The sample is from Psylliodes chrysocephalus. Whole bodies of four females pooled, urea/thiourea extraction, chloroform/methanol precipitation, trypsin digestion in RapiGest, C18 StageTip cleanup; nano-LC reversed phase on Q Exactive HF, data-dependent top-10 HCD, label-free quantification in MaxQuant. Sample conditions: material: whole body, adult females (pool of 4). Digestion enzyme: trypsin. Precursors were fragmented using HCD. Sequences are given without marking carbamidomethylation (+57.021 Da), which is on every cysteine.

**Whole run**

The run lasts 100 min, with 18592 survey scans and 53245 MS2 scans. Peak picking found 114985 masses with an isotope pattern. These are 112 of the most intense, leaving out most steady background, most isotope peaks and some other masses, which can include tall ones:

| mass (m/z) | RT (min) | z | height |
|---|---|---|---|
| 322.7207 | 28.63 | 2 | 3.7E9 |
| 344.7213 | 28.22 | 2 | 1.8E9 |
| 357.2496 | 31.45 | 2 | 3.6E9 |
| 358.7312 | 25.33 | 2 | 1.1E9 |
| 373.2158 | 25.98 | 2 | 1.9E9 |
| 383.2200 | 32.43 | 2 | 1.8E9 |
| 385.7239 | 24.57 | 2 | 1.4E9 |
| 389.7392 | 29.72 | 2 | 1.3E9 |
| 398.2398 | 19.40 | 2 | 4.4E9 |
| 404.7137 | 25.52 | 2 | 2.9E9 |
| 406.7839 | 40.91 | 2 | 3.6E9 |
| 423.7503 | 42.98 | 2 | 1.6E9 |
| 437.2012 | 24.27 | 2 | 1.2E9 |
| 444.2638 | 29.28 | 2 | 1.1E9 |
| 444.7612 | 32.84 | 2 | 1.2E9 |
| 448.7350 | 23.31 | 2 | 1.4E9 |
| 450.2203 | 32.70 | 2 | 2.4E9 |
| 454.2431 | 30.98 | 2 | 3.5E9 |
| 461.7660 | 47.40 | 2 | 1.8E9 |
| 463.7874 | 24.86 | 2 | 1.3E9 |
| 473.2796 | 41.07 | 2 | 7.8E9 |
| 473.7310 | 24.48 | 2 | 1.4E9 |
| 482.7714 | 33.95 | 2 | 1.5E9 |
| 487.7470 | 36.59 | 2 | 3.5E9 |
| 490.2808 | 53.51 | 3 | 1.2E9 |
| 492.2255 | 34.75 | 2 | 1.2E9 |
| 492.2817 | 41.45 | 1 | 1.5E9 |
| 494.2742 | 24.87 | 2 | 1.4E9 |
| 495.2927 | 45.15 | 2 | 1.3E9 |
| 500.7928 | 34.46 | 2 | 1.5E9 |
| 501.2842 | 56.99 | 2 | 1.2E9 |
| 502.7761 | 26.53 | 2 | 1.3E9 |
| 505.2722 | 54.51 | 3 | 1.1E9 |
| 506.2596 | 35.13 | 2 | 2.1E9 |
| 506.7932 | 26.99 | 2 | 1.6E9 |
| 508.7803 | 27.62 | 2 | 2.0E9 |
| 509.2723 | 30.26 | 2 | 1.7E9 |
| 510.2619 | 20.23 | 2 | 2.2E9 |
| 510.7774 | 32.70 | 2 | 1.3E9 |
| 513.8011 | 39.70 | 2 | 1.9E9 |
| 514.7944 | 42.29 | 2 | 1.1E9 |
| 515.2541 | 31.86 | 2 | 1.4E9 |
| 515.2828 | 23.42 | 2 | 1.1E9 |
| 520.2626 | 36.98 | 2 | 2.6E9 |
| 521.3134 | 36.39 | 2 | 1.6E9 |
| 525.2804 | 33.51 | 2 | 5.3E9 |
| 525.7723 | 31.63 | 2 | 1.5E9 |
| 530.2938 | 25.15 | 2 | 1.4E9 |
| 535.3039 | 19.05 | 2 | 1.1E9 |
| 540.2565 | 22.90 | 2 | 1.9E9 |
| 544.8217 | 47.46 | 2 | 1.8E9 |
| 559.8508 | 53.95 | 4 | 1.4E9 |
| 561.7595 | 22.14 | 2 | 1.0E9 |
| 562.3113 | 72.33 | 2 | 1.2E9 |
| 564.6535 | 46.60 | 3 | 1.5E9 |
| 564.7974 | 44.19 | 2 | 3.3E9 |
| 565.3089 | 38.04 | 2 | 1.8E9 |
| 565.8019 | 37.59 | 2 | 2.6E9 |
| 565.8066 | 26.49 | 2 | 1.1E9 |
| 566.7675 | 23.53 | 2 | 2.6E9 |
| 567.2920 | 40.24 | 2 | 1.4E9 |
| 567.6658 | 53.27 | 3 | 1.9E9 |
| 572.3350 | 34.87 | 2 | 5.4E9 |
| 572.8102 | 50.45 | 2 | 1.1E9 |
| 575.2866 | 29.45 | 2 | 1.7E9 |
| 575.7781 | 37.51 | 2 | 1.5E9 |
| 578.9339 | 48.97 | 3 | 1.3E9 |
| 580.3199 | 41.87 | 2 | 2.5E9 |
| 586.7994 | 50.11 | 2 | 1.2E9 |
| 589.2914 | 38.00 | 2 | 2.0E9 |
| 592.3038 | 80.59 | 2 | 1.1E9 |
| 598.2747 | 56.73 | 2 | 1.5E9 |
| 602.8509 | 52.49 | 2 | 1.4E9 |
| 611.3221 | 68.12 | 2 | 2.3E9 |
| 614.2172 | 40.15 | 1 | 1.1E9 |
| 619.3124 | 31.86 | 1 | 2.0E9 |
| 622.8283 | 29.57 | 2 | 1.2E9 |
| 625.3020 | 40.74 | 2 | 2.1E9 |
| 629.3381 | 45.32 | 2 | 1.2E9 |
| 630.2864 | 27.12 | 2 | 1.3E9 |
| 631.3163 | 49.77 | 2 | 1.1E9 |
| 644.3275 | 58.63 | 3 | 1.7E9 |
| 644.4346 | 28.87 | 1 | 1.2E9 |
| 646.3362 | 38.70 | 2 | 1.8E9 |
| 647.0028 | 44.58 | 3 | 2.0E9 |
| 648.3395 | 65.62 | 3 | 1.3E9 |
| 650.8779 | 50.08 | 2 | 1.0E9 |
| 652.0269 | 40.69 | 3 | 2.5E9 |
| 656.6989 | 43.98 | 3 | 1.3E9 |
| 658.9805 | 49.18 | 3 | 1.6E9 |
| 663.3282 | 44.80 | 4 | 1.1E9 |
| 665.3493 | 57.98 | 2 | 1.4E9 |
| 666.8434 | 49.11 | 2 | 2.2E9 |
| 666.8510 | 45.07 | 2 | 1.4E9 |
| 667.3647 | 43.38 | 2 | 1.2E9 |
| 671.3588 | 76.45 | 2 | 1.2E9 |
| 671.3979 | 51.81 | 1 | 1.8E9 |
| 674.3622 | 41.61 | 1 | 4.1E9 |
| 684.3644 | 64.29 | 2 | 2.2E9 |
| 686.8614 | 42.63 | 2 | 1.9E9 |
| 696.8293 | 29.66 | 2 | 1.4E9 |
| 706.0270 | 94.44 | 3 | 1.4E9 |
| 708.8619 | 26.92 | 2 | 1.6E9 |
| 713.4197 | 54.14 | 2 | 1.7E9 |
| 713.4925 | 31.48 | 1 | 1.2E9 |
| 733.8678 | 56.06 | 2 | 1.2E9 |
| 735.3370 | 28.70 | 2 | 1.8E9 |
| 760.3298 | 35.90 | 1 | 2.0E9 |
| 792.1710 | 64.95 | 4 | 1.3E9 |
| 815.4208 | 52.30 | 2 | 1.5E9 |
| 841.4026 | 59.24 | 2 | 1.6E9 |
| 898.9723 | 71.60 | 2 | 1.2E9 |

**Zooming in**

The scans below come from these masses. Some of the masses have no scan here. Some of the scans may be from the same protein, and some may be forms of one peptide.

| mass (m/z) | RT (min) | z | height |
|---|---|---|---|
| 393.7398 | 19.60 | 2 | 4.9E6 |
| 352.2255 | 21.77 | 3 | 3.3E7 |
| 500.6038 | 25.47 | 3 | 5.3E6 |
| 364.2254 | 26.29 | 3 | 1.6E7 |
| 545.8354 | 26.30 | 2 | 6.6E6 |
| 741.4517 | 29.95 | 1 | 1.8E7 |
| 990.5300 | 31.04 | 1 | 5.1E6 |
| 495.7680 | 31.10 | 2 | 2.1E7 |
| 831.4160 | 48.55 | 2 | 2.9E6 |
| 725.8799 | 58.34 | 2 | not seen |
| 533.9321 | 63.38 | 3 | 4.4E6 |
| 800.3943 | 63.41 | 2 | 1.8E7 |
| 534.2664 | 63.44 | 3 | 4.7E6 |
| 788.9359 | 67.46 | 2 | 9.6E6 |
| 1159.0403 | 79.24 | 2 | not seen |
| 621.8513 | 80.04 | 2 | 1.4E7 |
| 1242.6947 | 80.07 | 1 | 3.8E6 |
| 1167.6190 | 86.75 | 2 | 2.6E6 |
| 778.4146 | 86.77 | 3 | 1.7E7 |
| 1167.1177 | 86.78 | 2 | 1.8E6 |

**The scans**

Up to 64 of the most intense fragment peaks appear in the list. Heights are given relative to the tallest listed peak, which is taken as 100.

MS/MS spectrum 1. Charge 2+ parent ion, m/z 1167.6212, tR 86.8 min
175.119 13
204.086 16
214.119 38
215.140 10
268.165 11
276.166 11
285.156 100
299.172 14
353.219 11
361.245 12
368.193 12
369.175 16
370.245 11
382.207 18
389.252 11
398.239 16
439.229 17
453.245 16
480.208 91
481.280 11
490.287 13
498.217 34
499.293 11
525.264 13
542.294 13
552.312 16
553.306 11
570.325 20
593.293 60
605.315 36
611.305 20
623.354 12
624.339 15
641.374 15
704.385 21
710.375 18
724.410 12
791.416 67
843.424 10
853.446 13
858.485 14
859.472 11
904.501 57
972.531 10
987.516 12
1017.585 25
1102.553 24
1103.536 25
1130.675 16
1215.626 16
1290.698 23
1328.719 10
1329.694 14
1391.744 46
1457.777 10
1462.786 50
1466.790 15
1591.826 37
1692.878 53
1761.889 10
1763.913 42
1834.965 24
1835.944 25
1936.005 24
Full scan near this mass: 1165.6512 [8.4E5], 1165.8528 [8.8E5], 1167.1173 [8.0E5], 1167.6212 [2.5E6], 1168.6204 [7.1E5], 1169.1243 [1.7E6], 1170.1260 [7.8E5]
First choice: VNALTAATEATCLILSVDETIK as its M+1 isotope
Reliability: 99%
Protein: T-complex protein 1 subunit eta (PSYICH_LOCUS2662, A0A9P0CN94)
Peak assignments:
mz,ion
285.156,b3
791.416,y7
904.501,y8
1692.878,y15
1462.786,y13
1391.744,y12
1763.913,y16
214.119,b2
1591.826,y14
605.315,y5
1017.585,y9
1936.005,y18
1834.965,y17
1290.698,y11
704.385,y6
570.325,b6
1130.675,y10
552.312,b6-H2O
398.239,b4
624.339,b7-NH3
299.172,int NAL
853.446,b9-H2O
490.287,y4
623.354,b7-H2O
361.245,y3
481.280,b5-H2O
370.245,a4
499.293,b5
215.140,int LT

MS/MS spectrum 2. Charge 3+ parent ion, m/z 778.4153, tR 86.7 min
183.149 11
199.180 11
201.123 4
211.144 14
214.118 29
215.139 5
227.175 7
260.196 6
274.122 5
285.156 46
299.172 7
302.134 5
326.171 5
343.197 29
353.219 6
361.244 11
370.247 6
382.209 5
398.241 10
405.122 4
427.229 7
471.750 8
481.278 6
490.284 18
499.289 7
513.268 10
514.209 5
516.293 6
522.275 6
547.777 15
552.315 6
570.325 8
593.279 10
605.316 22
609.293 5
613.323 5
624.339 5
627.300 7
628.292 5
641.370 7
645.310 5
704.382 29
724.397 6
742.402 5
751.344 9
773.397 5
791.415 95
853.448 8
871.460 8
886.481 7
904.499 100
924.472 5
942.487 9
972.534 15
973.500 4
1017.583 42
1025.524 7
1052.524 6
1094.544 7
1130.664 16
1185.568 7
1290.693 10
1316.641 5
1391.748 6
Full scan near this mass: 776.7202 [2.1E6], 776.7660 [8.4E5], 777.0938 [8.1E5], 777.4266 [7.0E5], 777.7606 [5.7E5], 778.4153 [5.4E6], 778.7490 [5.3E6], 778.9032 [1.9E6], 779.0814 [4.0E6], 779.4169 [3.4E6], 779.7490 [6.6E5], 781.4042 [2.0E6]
First choice: VNALTAATEATCLILSVDETIK
Reliability: 99%
Protein: T-complex protein 1 subunit eta (PSYICH_LOCUS2662, A0A9P0CN94)
Peak assignments:
mz,ion
904.499,y8
791.415,y7
285.156,b3
1017.583,y9
214.118,b2
704.382,y6
605.316,y5
490.284,y4
1130.664,y10
199.180,int LI-CO
361.244,y3
1290.693,y11
398.241,b4
942.487,b10
871.460,b9
853.448,b9-H2O
570.325,b6
641.370,b7
1025.524,b11-H2O
299.172,int NAL
1185.568,b12-H2O
886.481,y8-H2O
227.175,int LI
499.289,b5
1391.748,y12
724.397,b8-H2O
552.315,b6-H2O
260.196,y2
370.247,a4
481.278,b5-H2O
924.472,b10-H2O
624.339,b7-NH3
274.122,int CL
302.134,int ATE
215.139,int LT
773.397,y7-H2O
742.402,b8
1316.641,b13
201.123,int LS

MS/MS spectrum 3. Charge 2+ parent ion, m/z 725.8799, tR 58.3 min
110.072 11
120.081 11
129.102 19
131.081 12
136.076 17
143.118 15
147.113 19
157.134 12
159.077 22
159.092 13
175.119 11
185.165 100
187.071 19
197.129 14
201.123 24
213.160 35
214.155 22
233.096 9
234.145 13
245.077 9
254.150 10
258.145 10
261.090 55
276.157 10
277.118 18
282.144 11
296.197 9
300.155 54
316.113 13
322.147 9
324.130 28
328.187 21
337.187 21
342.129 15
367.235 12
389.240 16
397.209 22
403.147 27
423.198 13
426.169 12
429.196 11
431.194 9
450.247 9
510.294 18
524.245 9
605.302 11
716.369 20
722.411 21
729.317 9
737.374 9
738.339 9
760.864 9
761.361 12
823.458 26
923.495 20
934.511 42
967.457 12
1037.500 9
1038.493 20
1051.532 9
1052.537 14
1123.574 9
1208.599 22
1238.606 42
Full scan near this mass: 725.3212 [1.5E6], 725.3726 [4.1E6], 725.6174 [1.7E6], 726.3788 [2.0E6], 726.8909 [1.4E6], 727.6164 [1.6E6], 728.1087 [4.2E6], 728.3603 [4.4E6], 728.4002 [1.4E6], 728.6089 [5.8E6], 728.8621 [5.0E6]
First choice: IVDAEWNILYSK
Reliability: 99%
Protein: T-complex protein 1 subunit eta (PSYICH_LOCUS2662, A0A9P0CN94)
Peak assignments:
mz,ion
185.165,a2
1238.606,y10
213.160,b2
397.209,y3
328.187,b3
923.495,y7
147.113,y1
129.102,y1-H2O
510.294,y4
136.076,Imm-Y
1052.537,y8
234.145,y2
159.092,Imm-W
316.113,int DAE
1123.574,y9

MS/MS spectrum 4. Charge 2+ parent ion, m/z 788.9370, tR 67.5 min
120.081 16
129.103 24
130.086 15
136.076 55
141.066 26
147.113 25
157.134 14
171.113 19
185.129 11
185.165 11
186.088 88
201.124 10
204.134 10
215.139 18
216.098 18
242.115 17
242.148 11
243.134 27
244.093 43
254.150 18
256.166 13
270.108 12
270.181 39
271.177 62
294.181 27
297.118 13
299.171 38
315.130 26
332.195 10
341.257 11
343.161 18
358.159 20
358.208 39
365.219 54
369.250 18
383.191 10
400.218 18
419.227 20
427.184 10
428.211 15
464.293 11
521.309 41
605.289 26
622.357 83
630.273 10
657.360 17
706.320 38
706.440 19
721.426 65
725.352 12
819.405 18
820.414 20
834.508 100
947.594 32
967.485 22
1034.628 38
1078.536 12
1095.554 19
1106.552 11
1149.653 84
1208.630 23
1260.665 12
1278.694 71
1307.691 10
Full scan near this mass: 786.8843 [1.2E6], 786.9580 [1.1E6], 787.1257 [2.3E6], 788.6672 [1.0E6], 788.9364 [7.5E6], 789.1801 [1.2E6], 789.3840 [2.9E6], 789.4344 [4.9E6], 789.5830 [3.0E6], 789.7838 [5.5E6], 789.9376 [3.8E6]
First choice: GGALEDSILVTGVAFK
Reliability: 99%
Protein: T-complex protein 1 subunit eta (PSYICH_LOCUS2662, A0A9P0CN94)
Peak assignments:
mz,ion
834.508,y8
186.088,b3
1149.653,y11
622.357,y6
1278.694,y12
721.426,y7
271.177,a4
365.219,y3
521.309,y5
1034.628,y10
299.171,b4
947.594,y9
243.134,int LE
294.181,y2
147.113,y1
129.103,y1-H2O
358.159,int LED
171.113,int VA
215.139,int LE-CO
400.218,a5
120.081,Imm-F
130.086,y1-NH3
428.211,b5
157.134,int AL-CO
725.352,b8-H2O
242.148,int GAL
185.129,int AL
630.273,b7
201.124,int SI

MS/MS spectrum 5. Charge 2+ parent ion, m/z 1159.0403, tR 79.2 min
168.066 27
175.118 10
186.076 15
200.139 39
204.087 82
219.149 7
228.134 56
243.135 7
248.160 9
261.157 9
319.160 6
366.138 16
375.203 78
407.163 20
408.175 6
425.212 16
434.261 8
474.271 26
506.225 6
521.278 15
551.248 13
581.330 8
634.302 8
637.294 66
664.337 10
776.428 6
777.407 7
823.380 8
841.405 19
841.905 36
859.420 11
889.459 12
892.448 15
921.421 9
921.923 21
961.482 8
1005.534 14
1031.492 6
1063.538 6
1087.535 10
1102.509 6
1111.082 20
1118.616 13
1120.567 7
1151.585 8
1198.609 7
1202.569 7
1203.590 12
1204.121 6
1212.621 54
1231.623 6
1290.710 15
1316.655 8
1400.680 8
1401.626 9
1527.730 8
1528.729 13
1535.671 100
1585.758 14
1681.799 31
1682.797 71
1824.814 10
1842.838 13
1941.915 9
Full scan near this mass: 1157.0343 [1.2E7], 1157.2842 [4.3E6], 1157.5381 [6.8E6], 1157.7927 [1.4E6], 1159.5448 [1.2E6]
First choice: NIFVCPGPDLDLDYDFSVTK as its M+2 isotope
Reliability: 90%
Protein: Rab proteins geranylgeranyltransferase component A (PSYICH_LOCUS6870, A0A9P0CMR4)
Peak assignments:
mz,ion
375.203,b3
1682.797,y15 iso1
228.134,b2
200.139,a2
841.905,y15 2+ iso1
1681.799,y15
474.271,b4
921.923,y16 2+ iso1
841.405,y15 2+
1528.729,y13 iso1
859.420,y7
1824.814,y16-NH3
1087.535,y9
921.421,y16 2+
248.160,y2
434.261,y4
581.330,y5
1527.730,y13
634.302,b5
1202.569,y10

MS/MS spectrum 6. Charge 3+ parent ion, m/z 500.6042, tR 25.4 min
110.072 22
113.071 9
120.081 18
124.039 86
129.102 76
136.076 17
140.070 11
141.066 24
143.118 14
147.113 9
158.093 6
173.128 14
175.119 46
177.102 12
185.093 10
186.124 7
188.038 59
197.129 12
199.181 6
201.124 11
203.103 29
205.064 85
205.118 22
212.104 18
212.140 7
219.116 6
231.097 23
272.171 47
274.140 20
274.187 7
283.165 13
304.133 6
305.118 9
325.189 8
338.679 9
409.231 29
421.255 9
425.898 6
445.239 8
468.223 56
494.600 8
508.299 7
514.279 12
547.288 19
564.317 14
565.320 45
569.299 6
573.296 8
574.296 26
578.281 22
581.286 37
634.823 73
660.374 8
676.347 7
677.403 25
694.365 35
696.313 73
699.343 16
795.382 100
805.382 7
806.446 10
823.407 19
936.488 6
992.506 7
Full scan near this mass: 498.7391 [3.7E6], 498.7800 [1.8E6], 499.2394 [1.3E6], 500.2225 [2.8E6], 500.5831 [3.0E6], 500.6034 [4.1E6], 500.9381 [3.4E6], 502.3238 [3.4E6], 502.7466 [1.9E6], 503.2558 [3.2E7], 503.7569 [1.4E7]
First choice: [-17.0265]-QIKPNIEEGVHPR
Reliability: 99%
Protein: T-complex protein 1 subunit eta (PSYICH_LOCUS2662, A0A9P0CN94)
Peak assignments:
mz,ion
272.171,y2
175.119,y1
565.320,y5
694.365,y6
409.231,y3
574.296,y10 2+
677.403,b6
205.118,y3 2+
110.072,Imm-H
823.407,y7
547.288,b5-NH3
564.317,b5
283.165,y5 2+
197.129,a2
806.446,b7
338.679,y6-H2O 2+
494.600,p-H2O 3+
325.189,int PNI
660.374,b6-NH3
508.299,y4
992.506,b9
676.347,y6-H2O
936.488,y8
158.093,y1-NH3
425.898,y11 3+

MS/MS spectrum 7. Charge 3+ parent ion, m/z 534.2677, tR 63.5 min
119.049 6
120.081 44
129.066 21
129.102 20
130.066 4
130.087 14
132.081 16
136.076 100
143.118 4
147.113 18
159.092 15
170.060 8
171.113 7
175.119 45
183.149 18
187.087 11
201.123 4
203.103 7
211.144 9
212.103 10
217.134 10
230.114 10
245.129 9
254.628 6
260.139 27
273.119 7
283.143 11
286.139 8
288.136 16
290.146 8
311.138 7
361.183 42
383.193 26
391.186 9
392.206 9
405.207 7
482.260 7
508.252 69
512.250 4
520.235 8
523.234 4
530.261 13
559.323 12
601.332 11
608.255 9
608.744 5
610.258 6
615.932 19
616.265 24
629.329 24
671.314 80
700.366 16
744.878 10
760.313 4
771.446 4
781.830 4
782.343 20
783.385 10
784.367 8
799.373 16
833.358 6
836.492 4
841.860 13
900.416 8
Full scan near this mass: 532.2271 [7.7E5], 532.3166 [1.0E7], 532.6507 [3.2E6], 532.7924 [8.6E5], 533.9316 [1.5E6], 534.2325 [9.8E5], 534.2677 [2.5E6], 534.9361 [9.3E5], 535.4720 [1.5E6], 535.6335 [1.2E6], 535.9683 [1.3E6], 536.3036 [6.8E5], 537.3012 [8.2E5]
First choice: FPIGDVATQYFADR as its M+1 isotope
Reliability: 99%
Protein: T-complex protein 1 subunit eta (PSYICH_LOCUS2662, A0A9P0CN94)
Peak assignments:
mz,ion
136.076,Imm-Y
671.314,y5
508.252,y4
175.119,y1
120.081,Imm-F
361.183,y3
383.193,int PIGD
629.329,b6
782.343,y6-NH3
183.149,int PI-CO
799.373,y6
700.366,b7
530.261,b5
283.143,int YF-CO
601.332,a6
212.103,int TQ-H2O
230.114,int TQ
217.134,a2
245.129,b2
211.144,int PI
391.186,y6-H2O 2+
290.146,y2
900.416,y7
286.139,int IGD
482.260,int PIGDV
273.119,y2-NH3
311.138,int YF
171.113,int IG
254.628,y4 2+
512.250,b5-H2O
143.118,int IG-CO

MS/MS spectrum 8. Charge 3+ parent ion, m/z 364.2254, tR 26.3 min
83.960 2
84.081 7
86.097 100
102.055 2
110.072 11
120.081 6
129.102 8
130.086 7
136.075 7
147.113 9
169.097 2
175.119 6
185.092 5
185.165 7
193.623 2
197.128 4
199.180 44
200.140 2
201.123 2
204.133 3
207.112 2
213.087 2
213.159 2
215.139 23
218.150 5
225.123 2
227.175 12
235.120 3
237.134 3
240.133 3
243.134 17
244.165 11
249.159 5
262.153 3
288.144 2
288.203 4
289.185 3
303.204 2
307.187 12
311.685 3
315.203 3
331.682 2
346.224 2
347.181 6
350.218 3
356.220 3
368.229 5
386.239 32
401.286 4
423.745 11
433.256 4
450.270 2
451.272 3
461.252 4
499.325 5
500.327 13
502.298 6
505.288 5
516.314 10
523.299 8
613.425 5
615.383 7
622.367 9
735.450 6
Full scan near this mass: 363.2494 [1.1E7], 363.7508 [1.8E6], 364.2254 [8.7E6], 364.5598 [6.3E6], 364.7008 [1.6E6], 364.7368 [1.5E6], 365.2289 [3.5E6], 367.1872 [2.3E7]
First choice: LLEIVHPAAK
Reliability: 99%
Protein: T-complex protein 1 subunit eta (PSYICH_LOCUS2662, A0A9P0CN94)
Peak assignments:
mz,ion
86.097,Imm-L/I
199.180,a2
386.239,y4
215.139,int LE-CO
243.134,int LE
227.175,b2
110.072,Imm-H
423.745,y8-H2O 2+
147.113,y1
622.367,y6
129.102,y1-H2O
523.299,y5
130.086,y1-NH3
84.081,Imm-K-NH3
185.165,int IV-CO
735.450,y7
368.229,y7 2+
218.150,y2
262.153,y5 2+
356.220,b3
237.134,int VH
240.133,int PAA
311.685,y6 2+
235.120,int HP
289.185,y3
350.218,int IVH
169.097,int PA
225.123,int LE-H2O
201.123,y2-NH3
213.159,int IV
102.055,Imm-E
193.623,y4 2+
200.140,y2-H2O

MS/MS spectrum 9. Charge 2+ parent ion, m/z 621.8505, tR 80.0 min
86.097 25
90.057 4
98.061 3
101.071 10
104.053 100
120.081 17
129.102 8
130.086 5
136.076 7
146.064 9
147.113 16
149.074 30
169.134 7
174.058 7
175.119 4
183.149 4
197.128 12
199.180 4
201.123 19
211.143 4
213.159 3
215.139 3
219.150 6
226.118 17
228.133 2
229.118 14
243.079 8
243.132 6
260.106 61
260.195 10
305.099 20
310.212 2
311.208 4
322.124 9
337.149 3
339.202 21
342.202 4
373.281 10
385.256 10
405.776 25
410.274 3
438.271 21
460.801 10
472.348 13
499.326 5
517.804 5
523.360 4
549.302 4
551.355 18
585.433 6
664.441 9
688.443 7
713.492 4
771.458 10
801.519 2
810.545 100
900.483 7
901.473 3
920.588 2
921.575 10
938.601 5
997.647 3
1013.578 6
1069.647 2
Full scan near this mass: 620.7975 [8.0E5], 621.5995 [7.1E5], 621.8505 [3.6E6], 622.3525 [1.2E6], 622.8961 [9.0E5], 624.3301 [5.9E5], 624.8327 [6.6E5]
First choice: [+42.0106]-MMQPQIVLLK
Reliability: 99%
Protein: T-complex protein 1 subunit eta (PSYICH_LOCUS2662, A0A9P0CN94)
Peak assignments:
mz,ion
810.545,y7
104.053,Imm-M
260.106,int MQ
86.097,Imm-L/I
405.776,y7 2+
438.271,int PQIV
339.202,int PQI
305.099,b2
551.355,int PQIVL
226.118,int QP
147.113,y1
472.348,y4
101.071,Imm-Q
921.575,y8-NH3
373.281,y3
260.195,y2
664.441,int PQIVLL
146.064,a1
129.102,y1-H2O
174.058,b1
585.433,y5
130.086,y1-NH3
938.601,y8
713.492,y6
213.159,int IV
1069.647,y9

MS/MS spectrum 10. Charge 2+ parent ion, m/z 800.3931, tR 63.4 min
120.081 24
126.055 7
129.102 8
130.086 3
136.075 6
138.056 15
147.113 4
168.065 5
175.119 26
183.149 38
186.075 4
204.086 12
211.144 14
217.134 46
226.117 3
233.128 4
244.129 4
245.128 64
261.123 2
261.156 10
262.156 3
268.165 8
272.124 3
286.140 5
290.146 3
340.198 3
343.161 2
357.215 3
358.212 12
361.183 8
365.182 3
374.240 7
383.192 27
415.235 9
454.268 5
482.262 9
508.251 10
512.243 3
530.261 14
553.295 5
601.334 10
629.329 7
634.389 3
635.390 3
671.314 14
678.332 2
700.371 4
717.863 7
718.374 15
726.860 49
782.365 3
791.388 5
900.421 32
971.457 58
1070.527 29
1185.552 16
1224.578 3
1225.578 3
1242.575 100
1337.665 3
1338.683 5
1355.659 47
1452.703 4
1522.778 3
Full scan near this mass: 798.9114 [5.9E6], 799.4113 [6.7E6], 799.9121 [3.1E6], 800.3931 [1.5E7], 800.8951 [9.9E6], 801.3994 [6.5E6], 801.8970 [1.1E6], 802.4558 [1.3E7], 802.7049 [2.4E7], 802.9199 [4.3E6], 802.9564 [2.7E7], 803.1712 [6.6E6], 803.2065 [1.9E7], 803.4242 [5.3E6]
First choice: FPIGDVATQYFADR
Reliability: 99%
Protein: T-complex protein 1 subunit eta (PSYICH_LOCUS2662, A0A9P0CN94)
Peak assignments:
mz,ion
1242.575,y11
245.128,b2
971.457,y8
726.860,y13 2+
1355.659,y12
217.134,a2
183.149,int PI-CO
900.421,y7
1070.527,y9
383.192,int PIGD
175.119,y1
120.081,Imm-F
1185.552,y10
211.144,int PI
671.314,y5
530.261,b5
358.212,b3
508.251,y4
601.334,a6
482.262,int PIGDV
415.235,b4
361.183,y3
268.165,int PIG
629.329,b6
136.075,Imm-Y
286.140,int IGD
553.295,int PIGDVA
791.388,p-H2O 2+
700.371,b7
1452.703,y13
290.146,y2
272.124,int GDV
340.198,b3-H2O
678.332,y12 2+
343.161,int GDVA

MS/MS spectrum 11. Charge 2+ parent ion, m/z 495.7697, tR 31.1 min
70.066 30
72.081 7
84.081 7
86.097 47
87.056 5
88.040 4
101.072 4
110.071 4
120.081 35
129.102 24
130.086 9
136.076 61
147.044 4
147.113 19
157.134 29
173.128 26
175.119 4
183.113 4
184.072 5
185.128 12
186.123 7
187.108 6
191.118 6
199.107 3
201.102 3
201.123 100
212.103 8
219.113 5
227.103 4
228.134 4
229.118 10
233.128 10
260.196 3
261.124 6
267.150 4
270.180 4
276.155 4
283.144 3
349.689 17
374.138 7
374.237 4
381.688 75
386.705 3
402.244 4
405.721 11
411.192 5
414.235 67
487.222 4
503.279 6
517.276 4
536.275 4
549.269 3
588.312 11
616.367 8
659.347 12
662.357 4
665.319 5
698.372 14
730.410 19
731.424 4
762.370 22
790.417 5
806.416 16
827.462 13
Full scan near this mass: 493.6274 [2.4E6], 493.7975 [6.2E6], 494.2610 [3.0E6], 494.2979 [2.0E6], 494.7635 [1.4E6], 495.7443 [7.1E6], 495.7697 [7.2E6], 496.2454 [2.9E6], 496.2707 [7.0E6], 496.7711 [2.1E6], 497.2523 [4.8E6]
First choice: YPNLENLK
Reliability: 90%
Also possible: SLQICLEK - 5%
More than one sequence is compatible with the scan.
Protein: glutathione transferase (PSYICH_LOCUS2917, A0A9P0CLF4)
Peak assignments (top candidate):
mz,ion
414.235,y7 2+
136.076,Imm-Y
86.097,Imm-L/I
70.066,Imm-P
129.102,y1-H2O
147.113,y1
730.410,y6
827.462,y7
405.721,y7-NH3 2+
233.128,a2
130.086,y1-NH3
616.367,y5
84.081,Imm-K-NH3
261.124,b2
503.279,y4
87.056,Imm-N
374.237,y3
260.196,y2

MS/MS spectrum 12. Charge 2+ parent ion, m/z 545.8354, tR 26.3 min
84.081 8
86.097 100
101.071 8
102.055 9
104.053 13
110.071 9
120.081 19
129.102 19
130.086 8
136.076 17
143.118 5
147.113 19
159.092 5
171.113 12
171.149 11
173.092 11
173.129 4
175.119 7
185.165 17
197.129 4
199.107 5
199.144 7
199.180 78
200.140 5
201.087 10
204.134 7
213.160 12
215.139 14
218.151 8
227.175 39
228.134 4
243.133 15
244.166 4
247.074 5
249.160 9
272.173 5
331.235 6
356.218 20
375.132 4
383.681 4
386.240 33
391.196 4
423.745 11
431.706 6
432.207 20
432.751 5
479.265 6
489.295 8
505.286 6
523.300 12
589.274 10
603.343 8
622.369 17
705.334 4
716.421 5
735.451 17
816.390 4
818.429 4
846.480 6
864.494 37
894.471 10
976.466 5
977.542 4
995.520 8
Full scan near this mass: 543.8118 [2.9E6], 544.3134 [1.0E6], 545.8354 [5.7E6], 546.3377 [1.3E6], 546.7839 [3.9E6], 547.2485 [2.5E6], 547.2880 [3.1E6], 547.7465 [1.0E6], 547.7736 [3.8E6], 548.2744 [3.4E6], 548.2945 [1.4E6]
Same neutral mass as scan 8, at another charge and at about the same time. The peaks in common include that scan's b2, b3, y1, y2, y4, y5, y6 and y7.
First choice: LLEIVHPAAK
Reliability: 99%
Protein: T-complex protein 1 subunit eta (PSYICH_LOCUS2662, A0A9P0CN94)
Peak assignments:
mz,ion
86.097,Imm-L/I
199.180,a2
227.175,b2
864.494,y8
386.240,y4
356.218,b3
147.113,y1
129.102,y1-H2O
735.451,y7
185.165,int IV-CO
622.369,y6
243.133,int LE
215.139,int LE-CO
523.300,y5
213.160,int IV
423.745,y8-H2O 2+
110.071,Imm-H
102.055,Imm-E
130.086,y1-NH3
84.081,Imm-K-NH3
489.295,y9 2+
218.151,y2
846.480,y8-H2O
200.140,y2-H2O
432.751,y8 2+

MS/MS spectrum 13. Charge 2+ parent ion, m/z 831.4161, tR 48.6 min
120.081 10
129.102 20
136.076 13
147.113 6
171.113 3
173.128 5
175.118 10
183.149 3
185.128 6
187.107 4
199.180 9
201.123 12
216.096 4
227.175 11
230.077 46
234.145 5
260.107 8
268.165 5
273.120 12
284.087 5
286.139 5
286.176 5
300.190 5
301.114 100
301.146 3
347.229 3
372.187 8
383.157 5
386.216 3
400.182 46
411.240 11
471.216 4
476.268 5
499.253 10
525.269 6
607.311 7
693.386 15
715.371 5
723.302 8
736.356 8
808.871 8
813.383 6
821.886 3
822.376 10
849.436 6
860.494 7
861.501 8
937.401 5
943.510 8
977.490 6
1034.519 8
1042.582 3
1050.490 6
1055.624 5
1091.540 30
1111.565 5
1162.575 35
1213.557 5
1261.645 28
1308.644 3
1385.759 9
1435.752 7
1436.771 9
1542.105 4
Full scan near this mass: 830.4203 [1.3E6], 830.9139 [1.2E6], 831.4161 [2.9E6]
First choice: NDAVVAGGGAIEMELSK as its M+1 isotope
Reliability: 99%
Protein: T-complex protein 1 subunit eta (PSYICH_LOCUS2662, A0A9P0CN94)
Peak assignments:
mz,ion
301.114,b3
230.077,b2
400.182,b4
1162.575,y12
1091.540,y11
1261.645,y13
129.102,y1-H2O
273.120,a3
201.123,int LS
499.253,b5
1034.519,y10
736.356,y6
372.187,a4
607.311,y5
849.436,y7
147.113,y1
185.128,int AI
977.490,y9
234.145,y2
173.128,int LS-CO
286.139,int DAV
383.157,b4-NH3
476.268,y4
284.087,b3-NH3
347.229,y3
171.113,int AV

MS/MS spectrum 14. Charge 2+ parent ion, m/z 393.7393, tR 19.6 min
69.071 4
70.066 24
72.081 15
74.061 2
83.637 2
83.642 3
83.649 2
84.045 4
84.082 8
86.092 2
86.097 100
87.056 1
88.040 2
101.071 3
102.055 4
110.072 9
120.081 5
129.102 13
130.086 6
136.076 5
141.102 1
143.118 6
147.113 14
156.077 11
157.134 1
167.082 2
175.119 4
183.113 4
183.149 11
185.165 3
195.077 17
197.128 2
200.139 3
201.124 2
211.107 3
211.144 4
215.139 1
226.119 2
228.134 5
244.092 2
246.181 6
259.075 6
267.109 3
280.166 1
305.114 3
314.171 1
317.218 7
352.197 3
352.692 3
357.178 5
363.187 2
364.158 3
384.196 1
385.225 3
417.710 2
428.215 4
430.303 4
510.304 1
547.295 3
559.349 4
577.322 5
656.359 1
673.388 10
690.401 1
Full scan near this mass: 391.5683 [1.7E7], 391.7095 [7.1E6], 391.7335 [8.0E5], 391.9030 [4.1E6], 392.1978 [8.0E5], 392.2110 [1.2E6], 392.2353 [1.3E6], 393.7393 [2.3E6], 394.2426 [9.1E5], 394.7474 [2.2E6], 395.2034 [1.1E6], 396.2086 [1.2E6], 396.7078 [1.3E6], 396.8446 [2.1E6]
First choice: INELAVK
Reliability: 99%
Protein: T-complex protein 1 subunit eta (PSYICH_LOCUS2662, A0A9P0CN94)
Peak assignments:
mz,ion
86.097,Imm-L/I
72.081,Imm-V
147.113,y1
129.102,y1-H2O
673.388,y6
84.082,Imm-K-NH3
317.218,y3
130.086,y1-NH3
246.181,y2
357.178,b3
228.134,b2
559.349,y5
84.045,Imm-E-H2O
102.055,Imm-E
428.215,int NELA
430.303,y4
385.225,p-NH3 2+
200.139,a2
211.107,b2-NH3
244.092,int NE
87.056,Imm-N
656.359,y6-NH3
314.171,int ELA

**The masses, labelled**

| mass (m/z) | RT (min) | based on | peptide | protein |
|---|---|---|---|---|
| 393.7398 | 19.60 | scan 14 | INELAVK | T-complex protein 1 subunit eta (A0A9P0CN94) |
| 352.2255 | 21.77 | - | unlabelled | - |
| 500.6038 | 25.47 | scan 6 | [-17.0265]-QIKPNIEEGVHPR | T-complex protein 1 subunit eta (A0A9P0CN94) |
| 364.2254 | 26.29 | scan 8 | LLEIVHPAAK | T-complex protein 1 subunit eta (A0A9P0CN94) |
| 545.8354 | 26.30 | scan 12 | LLEIVHPAAK | T-complex protein 1 subunit eta (A0A9P0CN94) |
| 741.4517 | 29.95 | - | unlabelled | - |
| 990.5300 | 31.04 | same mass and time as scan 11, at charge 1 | YPNLENLK | glutathione transferase (A0A9P0CLF4) |
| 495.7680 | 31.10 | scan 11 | YPNLENLK | glutathione transferase (A0A9P0CLF4) |
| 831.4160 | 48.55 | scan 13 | NDAVVAGGGAIEMELSK as its M+1 isotope | T-complex protein 1 subunit eta (A0A9P0CN94) |
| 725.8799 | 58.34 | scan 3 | IVDAEWNILYSK | T-complex protein 1 subunit eta (A0A9P0CN94) |
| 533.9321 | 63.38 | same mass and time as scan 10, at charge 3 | FPIGDVATQYFADR | T-complex protein 1 subunit eta (A0A9P0CN94) |
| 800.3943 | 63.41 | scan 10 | FPIGDVATQYFADR | T-complex protein 1 subunit eta (A0A9P0CN94) |
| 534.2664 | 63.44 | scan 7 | FPIGDVATQYFADR as its M+1 isotope | T-complex protein 1 subunit eta (A0A9P0CN94) |
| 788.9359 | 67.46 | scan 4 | GGALEDSILVTGVAFK | T-complex protein 1 subunit eta (A0A9P0CN94) |
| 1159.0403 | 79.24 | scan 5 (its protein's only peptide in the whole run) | NIFVCPGPDLDLDYDFSVTK as its M+2 isotope | Rab proteins geranylgeranyltransferase component A (A0A9P0CMR4) (rests on one peptide) |
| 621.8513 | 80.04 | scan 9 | [+42.0106]-MMQPQIVLLK | T-complex protein 1 subunit eta (A0A9P0CN94) |
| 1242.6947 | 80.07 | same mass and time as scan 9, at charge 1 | [+42.0106]-MMQPQIVLLK | T-complex protein 1 subunit eta (A0A9P0CN94) |
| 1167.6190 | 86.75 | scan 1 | VNALTAATEATCLILSVDETIK as its M+1 isotope | T-complex protein 1 subunit eta (A0A9P0CN94) |
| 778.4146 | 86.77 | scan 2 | VNALTAATEATCLILSVDETIK | T-complex protein 1 subunit eta (A0A9P0CN94) |
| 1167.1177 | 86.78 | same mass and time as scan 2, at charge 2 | VNALTAATEATCLILSVDETIK | T-complex protein 1 subunit eta (A0A9P0CN94) |

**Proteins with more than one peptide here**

- Scans 1, 2, 3, 4, 6, 7, 8, 9, 10, 12, 13 and 14: 9 peptides of T-complex protein 1 subunit eta (PSYICH_LOCUS2662, A0A9P0CN94). These scans cover residues 1-10, 68-77, 107-119, 136-142, 202-217, 266-277, 293-306, 402-418 and 500-521 of its 540 residues.